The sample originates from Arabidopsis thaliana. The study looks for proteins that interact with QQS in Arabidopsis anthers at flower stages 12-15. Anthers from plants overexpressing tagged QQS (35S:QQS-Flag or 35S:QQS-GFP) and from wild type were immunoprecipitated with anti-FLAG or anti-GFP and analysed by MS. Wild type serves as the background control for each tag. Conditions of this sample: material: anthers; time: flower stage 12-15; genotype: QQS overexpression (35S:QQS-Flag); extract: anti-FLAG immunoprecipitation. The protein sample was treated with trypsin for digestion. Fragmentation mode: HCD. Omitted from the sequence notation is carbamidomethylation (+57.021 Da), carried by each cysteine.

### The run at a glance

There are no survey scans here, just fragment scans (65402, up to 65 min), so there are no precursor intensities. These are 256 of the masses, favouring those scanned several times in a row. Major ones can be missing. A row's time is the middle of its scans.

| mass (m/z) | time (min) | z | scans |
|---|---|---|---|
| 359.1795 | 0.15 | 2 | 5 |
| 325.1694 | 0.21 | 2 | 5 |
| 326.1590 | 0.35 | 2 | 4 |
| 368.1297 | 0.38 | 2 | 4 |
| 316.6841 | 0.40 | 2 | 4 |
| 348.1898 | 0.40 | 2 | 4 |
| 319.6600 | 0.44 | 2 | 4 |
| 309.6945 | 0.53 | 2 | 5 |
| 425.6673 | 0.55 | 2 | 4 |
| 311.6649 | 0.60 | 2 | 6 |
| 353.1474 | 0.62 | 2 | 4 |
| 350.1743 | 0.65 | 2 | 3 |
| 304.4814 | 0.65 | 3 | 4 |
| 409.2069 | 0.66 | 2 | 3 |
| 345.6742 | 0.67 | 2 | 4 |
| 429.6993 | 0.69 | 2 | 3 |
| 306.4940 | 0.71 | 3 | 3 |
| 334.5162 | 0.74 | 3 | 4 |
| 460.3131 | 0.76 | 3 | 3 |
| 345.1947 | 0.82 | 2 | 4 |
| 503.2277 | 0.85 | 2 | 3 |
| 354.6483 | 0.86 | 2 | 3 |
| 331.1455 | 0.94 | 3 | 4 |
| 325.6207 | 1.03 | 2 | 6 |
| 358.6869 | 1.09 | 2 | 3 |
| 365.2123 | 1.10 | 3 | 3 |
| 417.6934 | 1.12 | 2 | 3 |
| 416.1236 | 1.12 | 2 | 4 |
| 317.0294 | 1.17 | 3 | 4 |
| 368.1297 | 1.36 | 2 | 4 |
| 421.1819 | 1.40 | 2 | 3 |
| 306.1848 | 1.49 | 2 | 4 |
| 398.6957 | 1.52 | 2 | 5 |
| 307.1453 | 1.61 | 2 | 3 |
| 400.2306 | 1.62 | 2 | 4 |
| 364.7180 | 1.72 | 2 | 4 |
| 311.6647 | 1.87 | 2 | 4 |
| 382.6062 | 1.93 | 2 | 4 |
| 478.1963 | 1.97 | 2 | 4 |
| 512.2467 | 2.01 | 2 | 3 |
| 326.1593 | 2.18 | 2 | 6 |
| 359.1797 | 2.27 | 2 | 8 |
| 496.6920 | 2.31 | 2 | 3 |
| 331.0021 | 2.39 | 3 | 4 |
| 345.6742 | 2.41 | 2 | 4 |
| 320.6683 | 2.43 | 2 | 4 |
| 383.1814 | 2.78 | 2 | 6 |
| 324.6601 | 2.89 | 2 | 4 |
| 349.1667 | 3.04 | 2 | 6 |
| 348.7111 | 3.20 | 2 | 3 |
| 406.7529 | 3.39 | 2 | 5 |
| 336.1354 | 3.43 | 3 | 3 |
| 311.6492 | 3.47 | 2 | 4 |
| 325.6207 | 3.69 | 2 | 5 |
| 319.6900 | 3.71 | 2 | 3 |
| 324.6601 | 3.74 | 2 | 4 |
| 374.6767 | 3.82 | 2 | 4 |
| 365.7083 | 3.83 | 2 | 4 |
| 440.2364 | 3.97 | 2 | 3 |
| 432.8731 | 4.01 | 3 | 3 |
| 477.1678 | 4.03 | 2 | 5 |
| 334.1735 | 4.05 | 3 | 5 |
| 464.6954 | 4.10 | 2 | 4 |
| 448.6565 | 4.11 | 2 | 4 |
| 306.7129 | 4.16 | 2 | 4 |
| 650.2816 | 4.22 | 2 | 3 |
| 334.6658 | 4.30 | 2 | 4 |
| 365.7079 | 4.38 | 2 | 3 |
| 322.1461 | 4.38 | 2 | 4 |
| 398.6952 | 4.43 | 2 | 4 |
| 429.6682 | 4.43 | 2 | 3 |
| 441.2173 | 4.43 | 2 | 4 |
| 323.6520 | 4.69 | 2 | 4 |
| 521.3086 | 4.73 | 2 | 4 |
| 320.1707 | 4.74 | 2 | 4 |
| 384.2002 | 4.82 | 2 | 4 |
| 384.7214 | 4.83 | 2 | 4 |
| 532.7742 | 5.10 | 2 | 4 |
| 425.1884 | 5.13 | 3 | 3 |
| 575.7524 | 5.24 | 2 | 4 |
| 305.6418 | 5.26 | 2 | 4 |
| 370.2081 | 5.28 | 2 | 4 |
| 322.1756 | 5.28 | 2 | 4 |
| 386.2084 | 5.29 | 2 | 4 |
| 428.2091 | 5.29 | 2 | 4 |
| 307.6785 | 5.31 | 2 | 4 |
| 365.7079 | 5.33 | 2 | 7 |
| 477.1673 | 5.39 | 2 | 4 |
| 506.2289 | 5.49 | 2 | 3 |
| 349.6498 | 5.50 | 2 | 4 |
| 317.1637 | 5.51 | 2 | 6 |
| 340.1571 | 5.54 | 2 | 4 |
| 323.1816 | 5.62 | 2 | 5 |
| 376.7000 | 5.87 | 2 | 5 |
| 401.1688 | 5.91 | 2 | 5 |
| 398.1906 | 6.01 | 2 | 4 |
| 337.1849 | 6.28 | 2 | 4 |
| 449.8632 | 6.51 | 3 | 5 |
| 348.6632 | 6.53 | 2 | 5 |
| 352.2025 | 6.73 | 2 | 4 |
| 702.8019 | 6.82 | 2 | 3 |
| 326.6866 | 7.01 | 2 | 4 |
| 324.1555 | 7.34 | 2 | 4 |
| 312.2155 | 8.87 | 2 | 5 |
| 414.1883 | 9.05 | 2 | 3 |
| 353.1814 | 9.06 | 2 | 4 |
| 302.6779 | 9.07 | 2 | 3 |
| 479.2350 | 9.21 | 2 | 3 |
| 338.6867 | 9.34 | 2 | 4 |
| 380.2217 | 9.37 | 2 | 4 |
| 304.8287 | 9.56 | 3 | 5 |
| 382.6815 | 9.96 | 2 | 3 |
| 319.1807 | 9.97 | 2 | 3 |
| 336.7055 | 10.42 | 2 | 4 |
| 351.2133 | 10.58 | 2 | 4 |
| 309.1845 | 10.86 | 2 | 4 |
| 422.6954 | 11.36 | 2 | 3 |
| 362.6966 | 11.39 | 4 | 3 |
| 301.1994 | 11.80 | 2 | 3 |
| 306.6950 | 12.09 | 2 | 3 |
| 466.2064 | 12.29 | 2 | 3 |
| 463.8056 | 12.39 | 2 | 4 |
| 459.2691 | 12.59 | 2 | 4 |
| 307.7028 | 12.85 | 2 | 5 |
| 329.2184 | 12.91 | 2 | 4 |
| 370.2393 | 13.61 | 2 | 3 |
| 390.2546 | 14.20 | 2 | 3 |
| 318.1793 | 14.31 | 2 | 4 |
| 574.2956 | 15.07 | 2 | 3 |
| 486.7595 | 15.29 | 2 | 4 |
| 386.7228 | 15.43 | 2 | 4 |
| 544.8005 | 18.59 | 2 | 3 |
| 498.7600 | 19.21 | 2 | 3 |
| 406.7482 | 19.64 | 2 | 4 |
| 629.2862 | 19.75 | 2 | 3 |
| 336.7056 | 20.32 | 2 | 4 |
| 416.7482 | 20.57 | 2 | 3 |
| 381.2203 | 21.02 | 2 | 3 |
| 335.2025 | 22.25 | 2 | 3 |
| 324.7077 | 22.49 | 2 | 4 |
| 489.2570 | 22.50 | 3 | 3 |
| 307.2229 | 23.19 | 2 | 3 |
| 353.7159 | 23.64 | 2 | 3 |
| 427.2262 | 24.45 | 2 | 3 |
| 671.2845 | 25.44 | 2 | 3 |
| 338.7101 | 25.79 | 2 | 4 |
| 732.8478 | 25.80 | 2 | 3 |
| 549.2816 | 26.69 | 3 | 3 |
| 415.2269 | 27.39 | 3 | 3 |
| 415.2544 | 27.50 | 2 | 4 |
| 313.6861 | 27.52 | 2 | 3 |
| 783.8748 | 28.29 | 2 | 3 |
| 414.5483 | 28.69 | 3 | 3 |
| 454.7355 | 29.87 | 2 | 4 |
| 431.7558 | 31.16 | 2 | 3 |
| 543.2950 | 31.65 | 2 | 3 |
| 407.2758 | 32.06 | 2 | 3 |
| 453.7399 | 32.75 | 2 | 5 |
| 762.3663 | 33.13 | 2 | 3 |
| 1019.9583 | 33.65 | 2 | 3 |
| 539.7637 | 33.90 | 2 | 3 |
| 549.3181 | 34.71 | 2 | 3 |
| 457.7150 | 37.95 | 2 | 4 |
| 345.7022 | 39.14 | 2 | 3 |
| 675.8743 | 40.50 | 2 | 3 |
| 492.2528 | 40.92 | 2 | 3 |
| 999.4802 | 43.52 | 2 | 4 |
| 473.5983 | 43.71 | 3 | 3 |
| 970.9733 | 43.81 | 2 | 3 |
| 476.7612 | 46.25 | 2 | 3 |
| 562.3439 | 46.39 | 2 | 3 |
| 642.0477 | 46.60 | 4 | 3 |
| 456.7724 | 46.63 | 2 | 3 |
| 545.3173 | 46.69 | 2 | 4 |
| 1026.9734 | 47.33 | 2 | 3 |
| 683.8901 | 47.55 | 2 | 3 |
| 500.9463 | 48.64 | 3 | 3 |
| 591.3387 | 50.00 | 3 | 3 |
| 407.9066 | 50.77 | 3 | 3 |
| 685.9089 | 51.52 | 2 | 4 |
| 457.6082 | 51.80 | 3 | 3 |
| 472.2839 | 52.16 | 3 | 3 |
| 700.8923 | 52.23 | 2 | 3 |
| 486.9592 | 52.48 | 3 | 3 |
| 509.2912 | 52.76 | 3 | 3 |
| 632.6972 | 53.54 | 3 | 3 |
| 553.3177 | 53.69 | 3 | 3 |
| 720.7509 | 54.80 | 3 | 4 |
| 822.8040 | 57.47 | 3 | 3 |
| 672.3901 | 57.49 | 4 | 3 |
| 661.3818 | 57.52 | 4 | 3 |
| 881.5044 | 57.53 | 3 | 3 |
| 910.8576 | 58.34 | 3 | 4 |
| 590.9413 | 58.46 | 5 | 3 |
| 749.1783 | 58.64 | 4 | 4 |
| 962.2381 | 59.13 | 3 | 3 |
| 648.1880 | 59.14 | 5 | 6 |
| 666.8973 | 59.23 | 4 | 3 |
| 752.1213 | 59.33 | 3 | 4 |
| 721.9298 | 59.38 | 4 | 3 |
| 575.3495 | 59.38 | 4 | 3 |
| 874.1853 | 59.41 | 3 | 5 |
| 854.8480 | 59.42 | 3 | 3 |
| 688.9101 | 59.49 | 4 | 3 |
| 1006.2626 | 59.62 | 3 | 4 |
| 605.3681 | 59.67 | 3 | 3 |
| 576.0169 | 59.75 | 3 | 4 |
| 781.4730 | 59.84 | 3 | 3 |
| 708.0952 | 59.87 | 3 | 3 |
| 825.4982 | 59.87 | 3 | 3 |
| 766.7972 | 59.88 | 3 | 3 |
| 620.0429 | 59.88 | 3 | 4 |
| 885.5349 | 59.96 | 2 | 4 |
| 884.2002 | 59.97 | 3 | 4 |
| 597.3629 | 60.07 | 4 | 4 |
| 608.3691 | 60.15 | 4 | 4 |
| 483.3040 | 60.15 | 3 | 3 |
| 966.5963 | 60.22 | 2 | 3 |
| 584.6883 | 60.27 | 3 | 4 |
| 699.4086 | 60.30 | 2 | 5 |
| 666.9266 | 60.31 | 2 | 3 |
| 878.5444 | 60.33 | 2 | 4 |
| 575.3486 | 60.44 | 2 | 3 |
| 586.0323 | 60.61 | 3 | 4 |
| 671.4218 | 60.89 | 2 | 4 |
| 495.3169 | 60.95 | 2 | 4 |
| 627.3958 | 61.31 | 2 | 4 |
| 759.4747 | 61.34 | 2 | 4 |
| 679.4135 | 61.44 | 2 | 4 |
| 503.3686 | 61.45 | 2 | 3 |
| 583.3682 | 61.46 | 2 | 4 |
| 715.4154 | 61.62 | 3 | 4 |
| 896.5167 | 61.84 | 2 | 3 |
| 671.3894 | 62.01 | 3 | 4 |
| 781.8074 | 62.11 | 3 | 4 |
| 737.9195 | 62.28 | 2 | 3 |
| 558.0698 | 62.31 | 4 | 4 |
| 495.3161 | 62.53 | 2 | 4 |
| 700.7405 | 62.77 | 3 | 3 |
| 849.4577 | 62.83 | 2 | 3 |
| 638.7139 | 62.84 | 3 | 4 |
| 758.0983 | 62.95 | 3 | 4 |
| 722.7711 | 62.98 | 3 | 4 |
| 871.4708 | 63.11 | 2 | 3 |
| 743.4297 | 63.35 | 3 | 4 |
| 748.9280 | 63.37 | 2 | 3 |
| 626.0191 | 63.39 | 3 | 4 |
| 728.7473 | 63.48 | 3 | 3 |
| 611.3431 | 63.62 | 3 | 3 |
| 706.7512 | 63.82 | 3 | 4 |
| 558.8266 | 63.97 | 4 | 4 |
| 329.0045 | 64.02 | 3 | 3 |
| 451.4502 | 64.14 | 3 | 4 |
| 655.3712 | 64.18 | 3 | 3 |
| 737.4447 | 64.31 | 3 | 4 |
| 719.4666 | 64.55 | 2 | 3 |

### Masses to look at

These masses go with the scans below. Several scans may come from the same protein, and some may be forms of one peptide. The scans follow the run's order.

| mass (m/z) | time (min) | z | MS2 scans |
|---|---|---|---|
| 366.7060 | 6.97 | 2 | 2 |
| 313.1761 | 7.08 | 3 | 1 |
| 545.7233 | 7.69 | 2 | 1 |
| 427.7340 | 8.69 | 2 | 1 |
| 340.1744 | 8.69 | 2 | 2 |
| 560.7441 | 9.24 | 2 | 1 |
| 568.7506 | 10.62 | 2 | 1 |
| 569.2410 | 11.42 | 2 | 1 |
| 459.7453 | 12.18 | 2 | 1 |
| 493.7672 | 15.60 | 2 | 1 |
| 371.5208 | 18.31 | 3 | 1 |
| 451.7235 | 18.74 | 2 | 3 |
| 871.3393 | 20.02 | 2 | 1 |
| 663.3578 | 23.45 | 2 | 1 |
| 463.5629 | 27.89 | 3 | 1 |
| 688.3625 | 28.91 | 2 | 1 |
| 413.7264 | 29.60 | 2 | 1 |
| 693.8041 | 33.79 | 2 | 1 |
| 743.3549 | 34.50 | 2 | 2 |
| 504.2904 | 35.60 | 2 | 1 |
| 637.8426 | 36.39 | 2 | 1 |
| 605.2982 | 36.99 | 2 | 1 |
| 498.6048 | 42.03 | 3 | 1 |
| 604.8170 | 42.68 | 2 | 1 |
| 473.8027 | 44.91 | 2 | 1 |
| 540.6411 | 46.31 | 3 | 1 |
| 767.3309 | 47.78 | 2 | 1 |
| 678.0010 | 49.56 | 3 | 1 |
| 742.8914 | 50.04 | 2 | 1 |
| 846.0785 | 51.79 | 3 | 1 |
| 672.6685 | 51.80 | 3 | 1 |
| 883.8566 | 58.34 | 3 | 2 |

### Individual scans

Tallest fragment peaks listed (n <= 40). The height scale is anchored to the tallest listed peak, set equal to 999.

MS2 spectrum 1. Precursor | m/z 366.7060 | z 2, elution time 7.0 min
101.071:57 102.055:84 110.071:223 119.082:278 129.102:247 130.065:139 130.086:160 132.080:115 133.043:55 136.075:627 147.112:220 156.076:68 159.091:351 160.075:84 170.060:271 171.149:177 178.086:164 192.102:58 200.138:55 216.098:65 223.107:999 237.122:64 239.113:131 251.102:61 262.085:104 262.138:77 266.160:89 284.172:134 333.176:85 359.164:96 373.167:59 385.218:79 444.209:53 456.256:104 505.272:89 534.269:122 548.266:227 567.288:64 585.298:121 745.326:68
Annotation:
* 129.102 = y1-H2O
* 147.112 = y1
* 171.149 = a2
* 130.086 = y1-NH3
* 534.269 = y5
* 133.043 = C(cam) immonium
Top hit: VVIGCGK
Confidence: more likely than not, 75%
Other contenders: AQKAGEK isolated at M+1 (less likely, 5%); anything else (less likely, 20%)
Another sequence also explains some of the peaks.

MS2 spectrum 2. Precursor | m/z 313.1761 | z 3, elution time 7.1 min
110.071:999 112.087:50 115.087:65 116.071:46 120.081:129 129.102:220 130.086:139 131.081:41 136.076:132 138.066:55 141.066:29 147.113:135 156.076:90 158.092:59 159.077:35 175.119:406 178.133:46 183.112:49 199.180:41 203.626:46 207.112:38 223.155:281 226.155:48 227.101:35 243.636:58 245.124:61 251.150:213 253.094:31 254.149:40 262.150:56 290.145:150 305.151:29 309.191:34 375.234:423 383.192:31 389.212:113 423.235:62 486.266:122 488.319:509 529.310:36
Annotation:
* 175.119 = y1
* 290.145 = y2
* 486.266 = y4
* 389.212 = y3
* 158.092 = y1-NH3
* 243.636 = y4 2+
* 112.087 = R-NH3 immonium
* 226.155 = b2
Top hit: PKPEPVDR
Confidence: almost certain, 99%

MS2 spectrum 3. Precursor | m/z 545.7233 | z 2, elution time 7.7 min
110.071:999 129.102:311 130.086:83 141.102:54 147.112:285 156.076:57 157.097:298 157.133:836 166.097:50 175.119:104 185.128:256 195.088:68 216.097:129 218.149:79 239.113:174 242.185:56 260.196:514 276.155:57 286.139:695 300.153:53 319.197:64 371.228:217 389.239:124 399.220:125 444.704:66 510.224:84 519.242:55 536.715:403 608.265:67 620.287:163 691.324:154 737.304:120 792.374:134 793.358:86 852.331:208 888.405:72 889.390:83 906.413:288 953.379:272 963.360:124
Annotation:
* 110.071 = H immonium
* 536.715 = p-H2O 2+
* 953.379 = y7
* 852.331 = y6
* 239.113 = b2
* 737.304 = y5
* 175.119 = y1
* 608.265 = y4
Top hit: HTDELCCR
Confidence: highly likely, 90%

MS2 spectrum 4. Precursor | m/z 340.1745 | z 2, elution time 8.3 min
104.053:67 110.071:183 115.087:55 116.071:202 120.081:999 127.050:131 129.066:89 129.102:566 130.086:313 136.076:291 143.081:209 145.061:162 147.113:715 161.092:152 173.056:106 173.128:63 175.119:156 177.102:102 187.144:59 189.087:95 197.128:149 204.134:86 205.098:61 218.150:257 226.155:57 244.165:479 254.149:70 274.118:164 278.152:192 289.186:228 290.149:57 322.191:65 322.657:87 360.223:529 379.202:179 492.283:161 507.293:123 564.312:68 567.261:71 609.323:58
Annotation:
* 120.081 = F immonium
* 147.113 = y1
* 129.102 = y1-H2O
* 360.223 = y4
* 130.086 = y1-NH3
* 218.150 = y2
* 289.186 = y3
* 143.081 = int AA
* 145.061 = a2
* 507.293 = y5
* 173.056 = b2
* 177.102 = int GF-CO
* 254.149 = y5 2+
* 564.312 = y6
* 205.098 = int GF
* 290.149 = int FAA
* 115.087 = int AA-CO
Top hit: DGFAAAK
Confidence: almost certain, 99%

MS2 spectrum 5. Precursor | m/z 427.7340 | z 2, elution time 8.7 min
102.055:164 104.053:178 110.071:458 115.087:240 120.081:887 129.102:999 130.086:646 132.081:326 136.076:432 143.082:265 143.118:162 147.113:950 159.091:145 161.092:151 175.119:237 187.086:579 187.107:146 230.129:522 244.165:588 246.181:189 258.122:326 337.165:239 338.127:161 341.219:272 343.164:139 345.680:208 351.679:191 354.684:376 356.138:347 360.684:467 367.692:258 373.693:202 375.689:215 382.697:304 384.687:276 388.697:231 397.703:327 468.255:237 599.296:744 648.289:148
Annotation:
* 129.102 = y1-H2O
* 147.113 = y1
* 120.081 = F immonium
* 130.086 = y1-NH3
* 246.181 = y2
* 161.092 = a2
Top hit: TSVSFSVK
Confidence: highly likely, 90%

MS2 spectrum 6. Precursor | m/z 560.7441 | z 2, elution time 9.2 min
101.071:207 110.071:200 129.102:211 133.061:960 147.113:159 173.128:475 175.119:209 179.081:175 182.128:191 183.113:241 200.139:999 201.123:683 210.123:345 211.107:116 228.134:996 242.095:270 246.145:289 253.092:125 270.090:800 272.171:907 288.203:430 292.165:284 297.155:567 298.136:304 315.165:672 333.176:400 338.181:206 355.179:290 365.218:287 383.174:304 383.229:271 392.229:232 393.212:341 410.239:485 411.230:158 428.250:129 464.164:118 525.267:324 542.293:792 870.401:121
Annotation: none made
Top hit: no peptide assigned

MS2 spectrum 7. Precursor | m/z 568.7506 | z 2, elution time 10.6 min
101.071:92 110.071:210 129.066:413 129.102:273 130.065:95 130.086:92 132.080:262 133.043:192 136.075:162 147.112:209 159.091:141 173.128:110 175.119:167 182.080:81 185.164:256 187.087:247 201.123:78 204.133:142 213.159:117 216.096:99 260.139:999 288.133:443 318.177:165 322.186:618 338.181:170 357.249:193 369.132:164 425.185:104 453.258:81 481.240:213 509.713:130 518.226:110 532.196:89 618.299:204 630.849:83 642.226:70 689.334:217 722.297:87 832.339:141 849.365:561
Annotation:
* 260.139 = a2
* 849.365 = y7
* 288.133 = b2
* 129.102 = y1-H2O
* 689.334 = y6
* 481.240 = y4
* 110.071 = H immonium
* 147.112 = y1
* 618.299 = y5
* 133.043 = C(cam) immonium
* 318.177 = y3
* 369.132 = int CAH
* 136.075 = Y immonium
* 204.133 = y2
* 159.091 = W immonium
* 832.339 = y7-NH3
* 509.713 = y8-NH3 2+
* 518.226 = y8 2+
* 425.185 = y7 2+
* 130.086 = y1-NH3
* 532.196 = int CAHY
Top hit: TWCAHYNGK
Confidence: almost certain, 99%

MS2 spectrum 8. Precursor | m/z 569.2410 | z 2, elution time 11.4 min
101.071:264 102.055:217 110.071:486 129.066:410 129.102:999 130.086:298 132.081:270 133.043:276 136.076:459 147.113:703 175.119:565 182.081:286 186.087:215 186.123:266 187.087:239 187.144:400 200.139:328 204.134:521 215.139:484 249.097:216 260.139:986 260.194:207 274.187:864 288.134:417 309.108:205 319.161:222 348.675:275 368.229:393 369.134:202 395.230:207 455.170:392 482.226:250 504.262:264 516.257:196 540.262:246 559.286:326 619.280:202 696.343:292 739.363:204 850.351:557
Relative to scan 7, the neutral mass is about 0.98 Da heavier. Recurring here: that scan's b2, y1 and y2. Moved by the same mass: scan 7's y3 to 319.161, y4 to 482.226, y5 to 619.280, y7 to 850.351.
Annotation:
* 129.102 = y1-H2O
* 260.139 = a2
* 147.113 = y1
* 850.351 = y7
* 204.134 = y2
* 110.071 = H immonium
* 136.076 = Y immonium
* 288.134 = b2
* 130.086 = y1-NH3
* 133.043 = C(cam) immonium
* 186.123 = y2-H2O
* 482.226 = y4
* 319.161 = y3
* 369.134 = int CAH
* 619.280 = y5
Top hit: TWCAHYN(+0.98)GK
Confidence: almost certain, 99%

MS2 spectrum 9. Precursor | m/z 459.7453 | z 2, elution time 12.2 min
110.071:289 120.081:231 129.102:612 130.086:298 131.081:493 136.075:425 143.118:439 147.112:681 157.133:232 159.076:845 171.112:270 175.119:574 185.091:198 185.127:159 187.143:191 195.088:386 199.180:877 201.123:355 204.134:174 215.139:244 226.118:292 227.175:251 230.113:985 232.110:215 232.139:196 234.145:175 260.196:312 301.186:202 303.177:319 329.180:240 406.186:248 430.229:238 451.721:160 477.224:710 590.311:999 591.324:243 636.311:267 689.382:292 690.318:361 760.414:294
Annotation:
* 590.311 = y5
* 230.113 = b3
* 159.076 = b2
* 477.224 = y4
* 175.119 = y1
* 131.081 = a2
* 760.414 = y7
* 689.382 = y6
* 406.186 = y3
* 329.180 = b4
* 301.186 = a4
Top hit: SAAVLAACR
Confidence: almost certain, 99%

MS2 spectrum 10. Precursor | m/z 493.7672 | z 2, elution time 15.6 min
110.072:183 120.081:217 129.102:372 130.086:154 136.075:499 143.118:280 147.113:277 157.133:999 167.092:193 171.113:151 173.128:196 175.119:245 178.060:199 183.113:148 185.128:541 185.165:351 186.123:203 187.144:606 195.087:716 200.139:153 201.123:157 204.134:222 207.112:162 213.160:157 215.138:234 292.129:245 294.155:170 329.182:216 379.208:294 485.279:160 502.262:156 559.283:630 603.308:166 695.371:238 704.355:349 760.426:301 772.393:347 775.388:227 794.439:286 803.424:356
Annotation:
* 559.283 = y5
* 187.144 = a2
* 772.393 = y7
* 175.119 = y1
* 215.138 = b2
* 329.182 = b3
Top hit: TLNVPEASR
Confidence: highly likely, 95%

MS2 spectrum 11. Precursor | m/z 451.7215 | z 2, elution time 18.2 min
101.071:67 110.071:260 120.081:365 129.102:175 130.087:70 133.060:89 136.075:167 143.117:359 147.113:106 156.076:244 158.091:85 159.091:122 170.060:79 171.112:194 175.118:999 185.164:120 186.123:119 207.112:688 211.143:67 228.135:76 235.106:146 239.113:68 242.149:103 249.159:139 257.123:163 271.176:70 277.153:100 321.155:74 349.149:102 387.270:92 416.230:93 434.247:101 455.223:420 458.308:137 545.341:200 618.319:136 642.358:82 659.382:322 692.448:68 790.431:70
Annotation:
* 207.112 = a2
* 455.223 = y4
* 120.081 = F immonium
* 110.071 = H immonium
* 156.076 = y1
* 257.123 = y2
* 235.106 = b2
* 349.149 = b3
* 321.155 = a3
* 239.113 = y2-H2O
Top hit: SFNVPTTH
Confidence: almost certain, 98%

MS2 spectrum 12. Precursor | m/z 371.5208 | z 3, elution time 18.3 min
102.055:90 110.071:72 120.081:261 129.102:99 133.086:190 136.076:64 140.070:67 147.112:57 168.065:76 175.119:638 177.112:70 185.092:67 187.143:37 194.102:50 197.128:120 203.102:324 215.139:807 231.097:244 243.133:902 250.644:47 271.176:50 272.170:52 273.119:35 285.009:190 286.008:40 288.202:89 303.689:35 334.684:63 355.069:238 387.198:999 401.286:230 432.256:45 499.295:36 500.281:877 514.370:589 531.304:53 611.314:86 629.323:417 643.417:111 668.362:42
Annotation:
* 175.119 = y1
* 102.055 = E immonium
* 110.071 = H immonium
* 334.684 = y5 2+
* 531.304 = y4
* 668.362 = y5
Top hit: TDEVHAVWR
Confidence: about even, 45%
Other contenders: anything else (about even, 55%)

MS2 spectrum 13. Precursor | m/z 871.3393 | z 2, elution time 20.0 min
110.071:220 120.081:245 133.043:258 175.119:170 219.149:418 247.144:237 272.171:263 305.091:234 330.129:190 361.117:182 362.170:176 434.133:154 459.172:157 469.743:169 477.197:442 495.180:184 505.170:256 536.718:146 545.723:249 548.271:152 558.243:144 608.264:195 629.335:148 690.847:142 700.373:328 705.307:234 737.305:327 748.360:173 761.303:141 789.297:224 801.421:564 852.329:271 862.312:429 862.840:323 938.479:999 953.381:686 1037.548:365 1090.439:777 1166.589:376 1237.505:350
Against scan 3, this peptide measures about 651.23 Da heavier. The peaks in common include scan 3's y1, y4, y5, y6 and y7.
Annotation:
* 1090.439 = y8
* 953.381 = y7
* 477.197 = y7 2+
* 1237.505 = y9
* 737.305 = y5
* 852.329 = y6
* 133.043 = C(cam) immonium
* 505.170 = b5
* 545.723 = y8 2+
* 120.081 = F immonium
* 305.091 = b3
* 789.297 = b7
* 110.071 = H immonium
* 608.264 = y4
* 495.180 = y3
* 361.117 = int CEA
* 175.119 = y1
* 434.133 = b4
* 536.718 = y8-H2O 2+
* 761.303 = a7
Top hit: SGCEAFHTDELCCR
Confidence: almost certain, 99%

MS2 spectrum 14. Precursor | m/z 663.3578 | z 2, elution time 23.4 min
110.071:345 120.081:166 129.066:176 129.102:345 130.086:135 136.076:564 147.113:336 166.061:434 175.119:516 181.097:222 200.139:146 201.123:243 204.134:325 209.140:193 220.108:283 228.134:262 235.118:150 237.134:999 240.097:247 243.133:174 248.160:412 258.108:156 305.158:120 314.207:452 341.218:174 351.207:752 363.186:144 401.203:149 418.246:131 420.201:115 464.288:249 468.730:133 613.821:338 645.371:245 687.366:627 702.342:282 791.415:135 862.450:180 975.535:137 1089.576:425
Annotation:
* 237.134 = b2
* 1089.576 = y10
* 248.160 = y2
* 129.102 = y1-H2O
* 110.071 = H immonium
* 613.821 = y11 2+
* 147.113 = y1
* 209.140 = a2
* 862.450 = y8
* 401.203 = int LASE
* 363.186 = y3
* 975.535 = y9
* 130.086 = y1-NH3
* 791.415 = y7
Top hit: VHNLASEIVDTK
Confidence: almost certain, 99%

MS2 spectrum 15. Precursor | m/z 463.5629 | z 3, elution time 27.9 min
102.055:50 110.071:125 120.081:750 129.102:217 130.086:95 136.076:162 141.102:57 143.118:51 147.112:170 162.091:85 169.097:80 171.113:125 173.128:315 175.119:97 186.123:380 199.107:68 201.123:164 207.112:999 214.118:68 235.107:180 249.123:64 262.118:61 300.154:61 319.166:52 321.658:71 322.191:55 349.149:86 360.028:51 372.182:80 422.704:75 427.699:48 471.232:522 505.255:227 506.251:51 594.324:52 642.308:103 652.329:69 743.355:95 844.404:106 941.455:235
Compared with scan 11, this peptide measures about 486.24 Da heavier. Shared peaks include that scan's b2 and b3. Shifted by that mass: scan 11's y1 to 642.308 (y5 here), y2 to 743.355 (y6 here), y4 to 941.455 (y8 here).
Annotation:
* 207.112 = a2
* 120.081 = F immonium
* 471.232 = y8 2+
* 186.123 = int NV-CO
* 941.455 = y8
* 505.255 = y4
* 235.107 = b2
* 110.071 = H immonium
* 171.113 = int PT-CO
* 844.404 = y7
* 642.308 = y5
* 175.119 = y1
* 743.355 = y6
* 349.149 = b3
* 372.182 = y6 2+
* 422.704 = y7 2+
* 321.658 = y5 2+
* 199.107 = int PT
* 214.118 = int NV
* 262.118 = int FN
* 300.154 = int PTT
Top hit: SFNVPTTHWSGR
Confidence: almost certain, 99%

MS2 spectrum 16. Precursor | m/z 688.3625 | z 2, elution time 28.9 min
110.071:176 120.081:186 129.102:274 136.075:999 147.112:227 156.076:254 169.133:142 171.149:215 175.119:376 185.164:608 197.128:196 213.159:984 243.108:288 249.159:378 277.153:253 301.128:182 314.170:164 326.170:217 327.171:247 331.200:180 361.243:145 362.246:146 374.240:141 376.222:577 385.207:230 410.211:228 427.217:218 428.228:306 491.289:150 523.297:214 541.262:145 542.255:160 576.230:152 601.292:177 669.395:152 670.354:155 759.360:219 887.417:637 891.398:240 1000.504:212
Annotation:
* 136.075 = Y immonium
* 213.159 = b2
* 887.417 = y10
* 185.164 = a2
* 376.222 = b3
* 249.159 = int LY-CO
* 243.108 = y2
* 156.076 = y1
* 277.153 = int LY
* 759.360 = y8
* 1000.504 = y11
* 601.292 = y6
* 110.071 = H immonium
Top hit: VLYLGAASGTTVSH
Confidence: almost certain, 99%

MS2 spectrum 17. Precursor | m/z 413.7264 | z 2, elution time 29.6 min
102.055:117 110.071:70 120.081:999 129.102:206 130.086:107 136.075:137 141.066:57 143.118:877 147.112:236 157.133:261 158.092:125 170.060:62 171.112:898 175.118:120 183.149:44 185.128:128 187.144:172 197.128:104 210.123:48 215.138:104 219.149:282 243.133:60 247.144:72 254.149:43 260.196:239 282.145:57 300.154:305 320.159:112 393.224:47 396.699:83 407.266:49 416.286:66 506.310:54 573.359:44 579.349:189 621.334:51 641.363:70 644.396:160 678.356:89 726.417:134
Annotation:
* 120.081 = F immonium
* 260.196 = y2
* 147.112 = y1
* 129.102 = y1-H2O
* 158.092 = a2
* 130.086 = y1-NH3
* 641.363 = y5
* 407.266 = y3
Top hit: NASFFLK
Confidence: more likely than not, 70%
Other contenders: anything else (less likely, 30%)

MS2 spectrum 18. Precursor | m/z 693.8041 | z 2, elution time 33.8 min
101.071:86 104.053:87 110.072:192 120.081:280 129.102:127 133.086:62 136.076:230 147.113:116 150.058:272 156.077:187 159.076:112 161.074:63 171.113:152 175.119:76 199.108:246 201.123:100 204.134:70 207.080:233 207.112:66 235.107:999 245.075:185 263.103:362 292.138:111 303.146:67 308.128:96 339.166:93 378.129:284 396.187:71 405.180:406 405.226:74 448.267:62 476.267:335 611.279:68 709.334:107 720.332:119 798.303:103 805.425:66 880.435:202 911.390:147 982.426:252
Annotation:
* 235.107 = a2
* 405.180 = y4
* 263.103 = b2
* 378.129 = b3
* 120.081 = F immonium
* 150.058 = y1
* 982.426 = b9
* 199.108 = int PT
* 207.080 = y2
* 880.435 = y9
* 110.072 = H immonium
* 245.075 = int DE
* 171.113 = int PT-CO
* 911.390 = b8
* 159.076 = int TG
* 292.138 = int PGH
* 798.303 = b7
* 308.128 = y3
* 104.053 = M immonium
* 405.226 = int PGHL
Top hit: DFDEPGHLAPTGM
Confidence: almost certain, 99%

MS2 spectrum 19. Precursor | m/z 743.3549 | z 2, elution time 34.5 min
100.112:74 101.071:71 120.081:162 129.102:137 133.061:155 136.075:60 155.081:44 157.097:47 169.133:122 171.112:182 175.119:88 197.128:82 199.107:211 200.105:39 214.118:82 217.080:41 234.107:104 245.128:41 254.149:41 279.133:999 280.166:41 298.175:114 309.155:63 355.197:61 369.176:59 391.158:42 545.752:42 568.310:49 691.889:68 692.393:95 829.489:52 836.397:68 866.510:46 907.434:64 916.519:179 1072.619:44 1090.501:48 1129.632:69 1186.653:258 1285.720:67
Annotation: none made
Top hit: no peptide assigned
A peptide near this m/z would explain some peaks: TPVGGGVSSLNVQLR, 2+, precursor 742.42. Ions: y1 175.119, b2 199.107, b3 298.175, b4 355.197, b7 568.310, y7 829.489, y8 916.519, y11 1129.632, y12 1186.653, y13 1285.720

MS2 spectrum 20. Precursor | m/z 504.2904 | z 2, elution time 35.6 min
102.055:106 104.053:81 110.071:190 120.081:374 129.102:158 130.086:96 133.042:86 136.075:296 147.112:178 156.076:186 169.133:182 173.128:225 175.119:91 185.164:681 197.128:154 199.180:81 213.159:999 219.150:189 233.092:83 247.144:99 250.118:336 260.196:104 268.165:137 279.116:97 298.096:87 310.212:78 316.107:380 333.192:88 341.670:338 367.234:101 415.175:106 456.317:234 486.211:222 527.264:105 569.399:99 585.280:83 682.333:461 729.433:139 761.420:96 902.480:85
Annotation:
* 213.159 = b2
* 185.164 = a2
* 682.333 = y6
* 316.107 = y2
* 341.670 = y6 2+
* 486.211 = y4
* 110.071 = H immonium
* 156.076 = y1
* 169.133 = int PV-CO
* 197.128 = int PV
* 268.165 = int PVA
* 415.175 = y3
* 527.264 = int PVAVC
* 367.234 = int PVAV
* 298.096 = y2-H2O
* 133.042 = C(cam) immonium
* 585.280 = y5
* 310.212 = int IPV
Top hit: VLIPVAVCH
Confidence: almost certain, 99%

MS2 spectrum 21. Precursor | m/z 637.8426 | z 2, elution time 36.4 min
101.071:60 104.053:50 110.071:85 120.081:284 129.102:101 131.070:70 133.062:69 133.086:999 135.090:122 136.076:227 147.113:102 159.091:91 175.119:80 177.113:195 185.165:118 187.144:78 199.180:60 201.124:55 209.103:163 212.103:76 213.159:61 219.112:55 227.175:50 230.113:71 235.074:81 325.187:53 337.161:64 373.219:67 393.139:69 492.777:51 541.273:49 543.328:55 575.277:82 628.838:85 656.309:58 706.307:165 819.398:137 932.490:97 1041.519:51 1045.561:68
Annotation:
* 706.307 = y6
* 819.398 = y7
* 932.490 = y8
* 628.838 = p-H2O 2+
* 575.277 = y5
* 175.119 = y1
* 212.103 = b2-H2O
* 230.113 = b2
* 1045.561 = y9
* 373.219 = y3
* 101.071 = a1
* 325.187 = b3-H2O
* 104.053 = M immonium
Top hit: QTLLLMSDTPR
Confidence: almost certain, 99%

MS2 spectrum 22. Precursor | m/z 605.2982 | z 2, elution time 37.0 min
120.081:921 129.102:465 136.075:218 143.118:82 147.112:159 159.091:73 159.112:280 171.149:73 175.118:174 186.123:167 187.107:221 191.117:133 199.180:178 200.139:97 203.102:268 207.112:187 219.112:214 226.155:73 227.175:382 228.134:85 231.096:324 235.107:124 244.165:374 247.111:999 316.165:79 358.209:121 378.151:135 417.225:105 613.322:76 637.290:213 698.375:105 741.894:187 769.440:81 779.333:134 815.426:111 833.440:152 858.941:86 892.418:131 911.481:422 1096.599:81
Annotation:
* 120.081 = F immonium
* 219.112 = b2
* 175.118 = y1
* 779.333 = y6
* 191.117 = a2
* 892.418 = y7
Top hit: AFVLSECLDR
Confidence: more likely than not, 75%
Other contenders: anything else (less likely, 25%)

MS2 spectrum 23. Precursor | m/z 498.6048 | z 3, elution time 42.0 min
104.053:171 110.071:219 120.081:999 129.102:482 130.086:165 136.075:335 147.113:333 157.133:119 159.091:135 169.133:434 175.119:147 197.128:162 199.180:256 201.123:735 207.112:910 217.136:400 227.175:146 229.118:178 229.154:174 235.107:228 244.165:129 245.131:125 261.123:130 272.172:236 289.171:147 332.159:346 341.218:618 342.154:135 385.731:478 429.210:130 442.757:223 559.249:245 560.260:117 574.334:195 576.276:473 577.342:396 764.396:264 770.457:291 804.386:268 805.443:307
Annotation:
* 120.081 = F immonium
* 129.102 = y1-H2O
* 576.276 = b5
* 332.159 = int PYA
* 136.075 = Y immonium
* 147.113 = y1
* 805.443 = y7
* 804.386 = b7
* 559.249 = b5-NH3
* 229.154 = y2-NH3
* 130.086 = y1-NH3
* 289.171 = y5 2+
* 429.210 = b4
Top hit: KGENFIDLPYAVK
Confidence: almost certain, 99%

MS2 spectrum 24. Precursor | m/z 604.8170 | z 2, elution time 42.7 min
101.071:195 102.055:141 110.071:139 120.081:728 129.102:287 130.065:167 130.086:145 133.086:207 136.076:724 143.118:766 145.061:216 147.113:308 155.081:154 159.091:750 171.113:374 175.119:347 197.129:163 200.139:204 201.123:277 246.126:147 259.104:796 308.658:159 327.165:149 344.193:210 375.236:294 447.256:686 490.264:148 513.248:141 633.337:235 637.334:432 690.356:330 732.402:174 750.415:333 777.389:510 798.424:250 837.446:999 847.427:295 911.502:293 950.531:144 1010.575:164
Annotation:
* 837.446 = y7
* 259.104 = b3
* 120.081 = F immonium
* 637.334 = y5
* 175.119 = y1
* 750.415 = y6
* 375.236 = y3
* 145.061 = b2
* 732.402 = y6-H2O
* 490.264 = y4
* 950.531 = y8
Top hit: SGNISIFDISR
Confidence: almost certain, 99%

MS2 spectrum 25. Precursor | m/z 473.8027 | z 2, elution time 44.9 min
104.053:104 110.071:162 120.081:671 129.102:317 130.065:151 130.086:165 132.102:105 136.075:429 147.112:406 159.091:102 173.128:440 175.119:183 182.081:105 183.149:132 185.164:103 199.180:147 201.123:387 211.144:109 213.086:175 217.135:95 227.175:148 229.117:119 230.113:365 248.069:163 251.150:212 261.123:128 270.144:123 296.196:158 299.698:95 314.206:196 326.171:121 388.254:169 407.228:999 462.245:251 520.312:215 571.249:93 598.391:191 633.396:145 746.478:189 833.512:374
Annotation:
* 407.228 = y3
* 173.128 = a2
* 136.075 = Y immonium
* 147.112 = y1
* 201.123 = b2
* 833.512 = y7
* 129.102 = y1-H2O
* 520.312 = y4
* 314.206 = b3
* 746.478 = y6
* 130.086 = y1-NH3
* 296.196 = b3-H2O
* 227.175 = int LL
* 199.180 = int LL-CO
* 633.396 = y5
* 183.149 = int LP-CO
* 261.123 = int PY
* 211.144 = int LP
Top hit: ISLLLPYK
Confidence: almost certain, 99%

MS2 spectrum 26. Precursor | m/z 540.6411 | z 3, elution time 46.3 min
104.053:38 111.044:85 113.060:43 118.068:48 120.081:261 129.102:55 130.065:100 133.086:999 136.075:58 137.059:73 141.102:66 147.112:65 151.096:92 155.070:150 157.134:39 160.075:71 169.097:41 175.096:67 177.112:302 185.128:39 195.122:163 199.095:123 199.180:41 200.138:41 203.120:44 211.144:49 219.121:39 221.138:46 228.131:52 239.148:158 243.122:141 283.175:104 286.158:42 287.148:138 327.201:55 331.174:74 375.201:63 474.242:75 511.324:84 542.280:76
Annotation:
* 141.102 = a2
* 147.112 = y1
* 129.102 = y1-H2O
* 169.097 = b2
Top hit: APLILALSENNLSHK
Confidence: about even, 60%
Other contenders: KTDEILRLNNIYK (less likely, 10%); anything else (less likely, 30%)
Another sequence also explains some of the peaks.

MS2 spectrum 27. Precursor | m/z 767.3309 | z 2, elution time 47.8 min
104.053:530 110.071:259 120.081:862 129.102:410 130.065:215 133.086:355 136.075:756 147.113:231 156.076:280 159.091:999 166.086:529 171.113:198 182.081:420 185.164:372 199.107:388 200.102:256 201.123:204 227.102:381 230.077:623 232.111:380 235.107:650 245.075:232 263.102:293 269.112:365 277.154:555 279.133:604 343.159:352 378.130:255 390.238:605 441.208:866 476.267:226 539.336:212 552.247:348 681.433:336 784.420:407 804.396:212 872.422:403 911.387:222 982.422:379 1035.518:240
Relative to scan 18, the neutral mass is about 147.05 Da heavier. The peaks in common include scan 18's b2, b3, b8 and b9. Moved by the same mass: that scan's y4 to 552.247 (y5 here).
Annotation:
* 120.081 = F immonium
* 235.107 = a2
* 104.053 = M immonium
* 166.086 = y1
* 982.422 = b9
* 552.247 = y5
* 263.102 = b2
* 110.071 = H immonium
* 378.130 = b3
* 911.387 = b8
Top hit: DFDEPGHLAPTGMF
Confidence: about even, 60%
Other contenders: anything else (about even, 40%)

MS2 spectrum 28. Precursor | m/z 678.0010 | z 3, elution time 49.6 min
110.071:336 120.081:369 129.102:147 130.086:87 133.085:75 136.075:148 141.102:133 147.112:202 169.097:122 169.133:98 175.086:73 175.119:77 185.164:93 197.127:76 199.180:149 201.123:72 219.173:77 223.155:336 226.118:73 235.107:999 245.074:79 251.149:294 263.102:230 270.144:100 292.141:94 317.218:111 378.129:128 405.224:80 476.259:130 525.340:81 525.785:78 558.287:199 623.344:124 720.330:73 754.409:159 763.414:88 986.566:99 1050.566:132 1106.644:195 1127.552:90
Against scan 18, the neutral mass is about 645.39 Da heavier. Shared peaks include that scan's b2 and b3. Moved by the same mass: scan 18's y4 to 1050.566 (y10 here).
Annotation:
* 235.107 = a2
* 120.081 = F immonium
* 223.155 = int HL-CO
* 110.071 = H immonium
* 251.149 = int HL
* 263.102 = b2
* 147.112 = y1
* 754.409 = y15-H2O 2+
* 129.102 = y1-H2O
* 141.102 = int AP-CO
* 1050.566 = y10
* 476.259 = int PGHLA
* 378.129 = b3
* 169.097 = int AP
* 317.218 = y3
* 270.144 = int APT
* 986.566 = y10-CH4SO
* 292.141 = int PGH
* 763.414 = y15 2+
* 130.086 = y1-NH3
* 405.224 = int PGHL
* 525.785 = y10 2+
Top hit: DFDEPGHLAPTGM(+15.99)FLAGLK
Confidence: highly likely, 90%

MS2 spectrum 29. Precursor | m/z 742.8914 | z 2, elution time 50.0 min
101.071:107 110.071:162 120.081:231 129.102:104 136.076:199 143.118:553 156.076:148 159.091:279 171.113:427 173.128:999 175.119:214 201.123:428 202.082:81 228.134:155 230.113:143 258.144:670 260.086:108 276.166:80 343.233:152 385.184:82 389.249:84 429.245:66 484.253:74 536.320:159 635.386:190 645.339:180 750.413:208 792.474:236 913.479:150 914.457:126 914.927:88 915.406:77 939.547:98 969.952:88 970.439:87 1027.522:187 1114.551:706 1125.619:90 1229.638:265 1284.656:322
Annotation:
* 173.128 = a2
* 1114.551 = y9
* 258.144 = b3
* 143.118 = int IG-CO
* 201.123 = b2
* 171.113 = int IG
* 1284.656 = y11
* 120.081 = F immonium
* 175.119 = y1
* 750.413 = y6
* 136.076 = Y immonium
* 635.386 = y5
* 1027.522 = y8
* 536.320 = y4
* 913.479 = y7
* 389.249 = y3
* 202.082 = int SN
* 276.166 = y2
Top hit: SIGISNYDVFLTR
Confidence: more likely than not, 70%
Other contenders: SIGLSNYDVFLTR (less likely, 30%)
I/L variants: identical fragment masses.

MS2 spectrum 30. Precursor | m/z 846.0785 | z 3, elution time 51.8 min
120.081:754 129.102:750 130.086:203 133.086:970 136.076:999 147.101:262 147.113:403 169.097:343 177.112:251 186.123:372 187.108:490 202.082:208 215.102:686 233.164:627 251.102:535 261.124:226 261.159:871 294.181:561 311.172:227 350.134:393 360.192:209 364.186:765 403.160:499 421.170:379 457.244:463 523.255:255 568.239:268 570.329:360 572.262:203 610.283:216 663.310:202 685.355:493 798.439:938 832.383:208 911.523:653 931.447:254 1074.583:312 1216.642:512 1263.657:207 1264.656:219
Annotation:
* 136.076 = Y immonium
* 798.439 = y6
* 364.186 = int YVT
* 120.081 = F immonium
* 129.102 = y1-H2O
* 215.102 = b2
* 911.523 = y7
* 294.181 = y2
* 685.355 = y5
* 187.108 = a2
* 457.244 = y3
* 147.113 = y1
* 186.123 = int GK
* 570.329 = y4
* 1074.583 = y8
* 931.447 = b9
* 261.124 = int PY
* 360.192 = int PYV
* 202.082 = int NS
* 832.383 = b8
* 130.086 = y1-NH3
* 572.262 = b6
Top hit: VDGDGKPYVTDNSNYIIDLYFK
Confidence: almost certain, 99%

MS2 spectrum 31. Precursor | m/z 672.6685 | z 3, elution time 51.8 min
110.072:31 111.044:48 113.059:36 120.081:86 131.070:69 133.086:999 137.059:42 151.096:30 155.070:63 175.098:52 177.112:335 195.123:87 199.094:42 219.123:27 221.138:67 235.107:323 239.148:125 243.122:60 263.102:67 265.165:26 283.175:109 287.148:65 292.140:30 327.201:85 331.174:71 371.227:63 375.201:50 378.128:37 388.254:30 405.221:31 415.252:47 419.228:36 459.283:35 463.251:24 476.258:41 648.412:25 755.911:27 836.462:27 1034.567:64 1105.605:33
Relative to scan 28, this peptide measures about 16.00 Da lighter. Recurring here: that scan's b2 and b3. Moved by the same mass: scan 28's y10 to 1034.567.
Annotation:
* 235.107 = a2
* 120.081 = F immonium
* 263.102 = b2
* 1034.567 = y10
* 371.227 = y4-NH3
* 476.258 = int PGHLA
* 378.128 = b3
* 1105.605 = y11
* 405.221 = int PGHL
* 110.072 = H immonium
* 388.254 = y4
* 292.140 = int PGH
* 836.462 = y8
* 648.412 = y6
Top hit: DFDEPGHLAPTGMFLAGLK
Confidence: highly likely, 90%

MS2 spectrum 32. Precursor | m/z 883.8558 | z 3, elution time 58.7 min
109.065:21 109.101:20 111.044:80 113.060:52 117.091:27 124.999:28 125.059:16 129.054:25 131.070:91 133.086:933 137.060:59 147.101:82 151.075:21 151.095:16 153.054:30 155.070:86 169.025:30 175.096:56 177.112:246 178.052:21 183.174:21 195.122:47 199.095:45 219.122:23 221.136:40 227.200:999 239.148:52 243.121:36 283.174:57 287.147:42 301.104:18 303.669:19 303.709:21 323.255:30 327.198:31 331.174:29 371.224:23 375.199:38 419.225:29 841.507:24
Annotation: none made
Top hit: unidentified

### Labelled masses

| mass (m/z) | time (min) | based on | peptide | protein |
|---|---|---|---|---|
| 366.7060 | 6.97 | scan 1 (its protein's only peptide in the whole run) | VVIGCGK (uncertain) | At5g10080, if the peptide is right (rests on one peptide) |
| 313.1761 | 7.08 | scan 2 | PKPEPVDR | At2g45640 |
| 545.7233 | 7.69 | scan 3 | HTDELCCR | Pathogenesis-related thaumatin superfamily protein (A0A1P8B068) |
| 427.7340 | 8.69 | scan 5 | TSVSFSVK | RPI3 |
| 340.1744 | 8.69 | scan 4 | DGFAAAK | RPI3 |
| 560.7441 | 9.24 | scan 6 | unknown | - |
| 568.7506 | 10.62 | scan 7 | TWCAHYNGK | Pathogenesis-related thaumatin superfamily protein (A0A1P8B068) |
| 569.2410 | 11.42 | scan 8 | TWCAHYN(+0.98)GK | Pathogenesis-related thaumatin superfamily protein (A0A1P8B068) |
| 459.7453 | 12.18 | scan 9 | SAAVLAACR | SEC23A |
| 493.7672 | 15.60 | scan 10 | TLNVPEASR | SEC23A |
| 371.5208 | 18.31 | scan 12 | TDEVHAVWR (only a guess) | GCP2, if the peptide is right |
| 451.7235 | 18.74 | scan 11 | SFNVPTTH | Pathogenesis-related thaumatin superfamily protein (A0A1P8B068) |
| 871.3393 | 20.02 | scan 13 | SGCEAFHTDELCCR | Pathogenesis-related thaumatin superfamily protein (A0A1P8B068) |
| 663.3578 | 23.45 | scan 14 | VHNLASEIVDTK | At5g02940 |
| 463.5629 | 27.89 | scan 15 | SFNVPTTHWSGR | Pathogenesis-related thaumatin superfamily protein (A0A1P8B068) |
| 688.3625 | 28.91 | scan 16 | VLYLGAASGTTVSH | FIB1 (or a close relative) |
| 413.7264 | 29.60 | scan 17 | NASFFLK (uncertain) | FIB1, if the peptide is right |
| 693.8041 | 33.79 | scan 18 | DFDEPGHLAPTGM | Profilin (A0A7G2EDD5) |
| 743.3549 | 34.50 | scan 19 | unknown | - |
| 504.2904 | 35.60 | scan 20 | VLIPVAVCH | TPT |
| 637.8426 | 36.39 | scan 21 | QTLLLMSDTPR | At5g02940 |
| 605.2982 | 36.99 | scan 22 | AFVLSECLDR (uncertain) | MIP2, if the peptide is right |
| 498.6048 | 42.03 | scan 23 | KGENFIDLPYAVK | GCP2 |
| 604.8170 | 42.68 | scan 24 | SGNISIFDISR | MIP2 |
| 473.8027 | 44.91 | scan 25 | ISLLLPYK | MIP2 |
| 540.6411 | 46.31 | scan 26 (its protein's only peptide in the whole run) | APLILALSENNLSHK (uncertain) | MTERF8, if the peptide is right (rests on one peptide) |
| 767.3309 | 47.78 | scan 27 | DFDEPGHLAPTGMF (uncertain) | Profilin (A0A7G2EDD5), if the peptide is right |
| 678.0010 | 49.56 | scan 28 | DFDEPGHLAPTGM(+15.99)FLAGLK | Profilin (A0A7G2EDD5) |
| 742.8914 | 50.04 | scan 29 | SIGISNYDVFLTR (I or L uncertain) | Putative NADPH dependent mannose 6-phosphate reductase (Q8LBG6) |
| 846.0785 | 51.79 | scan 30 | VDGDGKPYVTDNSNYIIDLYFK | RPI3 |
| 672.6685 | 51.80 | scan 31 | DFDEPGHLAPTGMFLAGLK | Profilin (A0A7G2EDD5) |
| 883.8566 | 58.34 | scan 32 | unknown | - |

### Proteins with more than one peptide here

- Scans 3, 7, 8, 11, 13 and 15: 5 peptides of Pathogenesis-related thaumatin superfamily protein (At2g28790, A0A1P8B068). These scans cover residues 91-102, 107-115 and 210-223 of its 274 residues.
- Scans 4, 5 and 30: 3 peptides of Probable ribose-5-phosphate isomerase 3, chloroplastic (RPI3, Q9S726). These scans cover residues 30-37, 210-231 and 236-242 of its 276 residues.
- Scans 9 and 10: 2 peptides of Protein transport protein SEC23 A (SEC23A, Q84WV4). These scans cover residues 383-391 and 783-791 of its 880 residues.
- Scans 14 and 21: 2 peptides of Putative ion channel POLLUX-like 1 (At5g02940, Q8VZM7). These scans cover residues 295-305 and 680-691 of its 813 residues.
- Scans 18, 28 and 31: 2 peptides of Profilin (AT9943_LOCUS7159, A0A7G2EDD5). These scans cover residues 56-74 of its 247 residues. Scan 27 may belong here too.
- Scans 24 and 25: 2 peptides of MAG2-interacting protein 2 (MIP2, Q9FIN7). These scans cover residues 356-366 and 2176-2183 of its 2376 residues. Scan 22 may belong here too.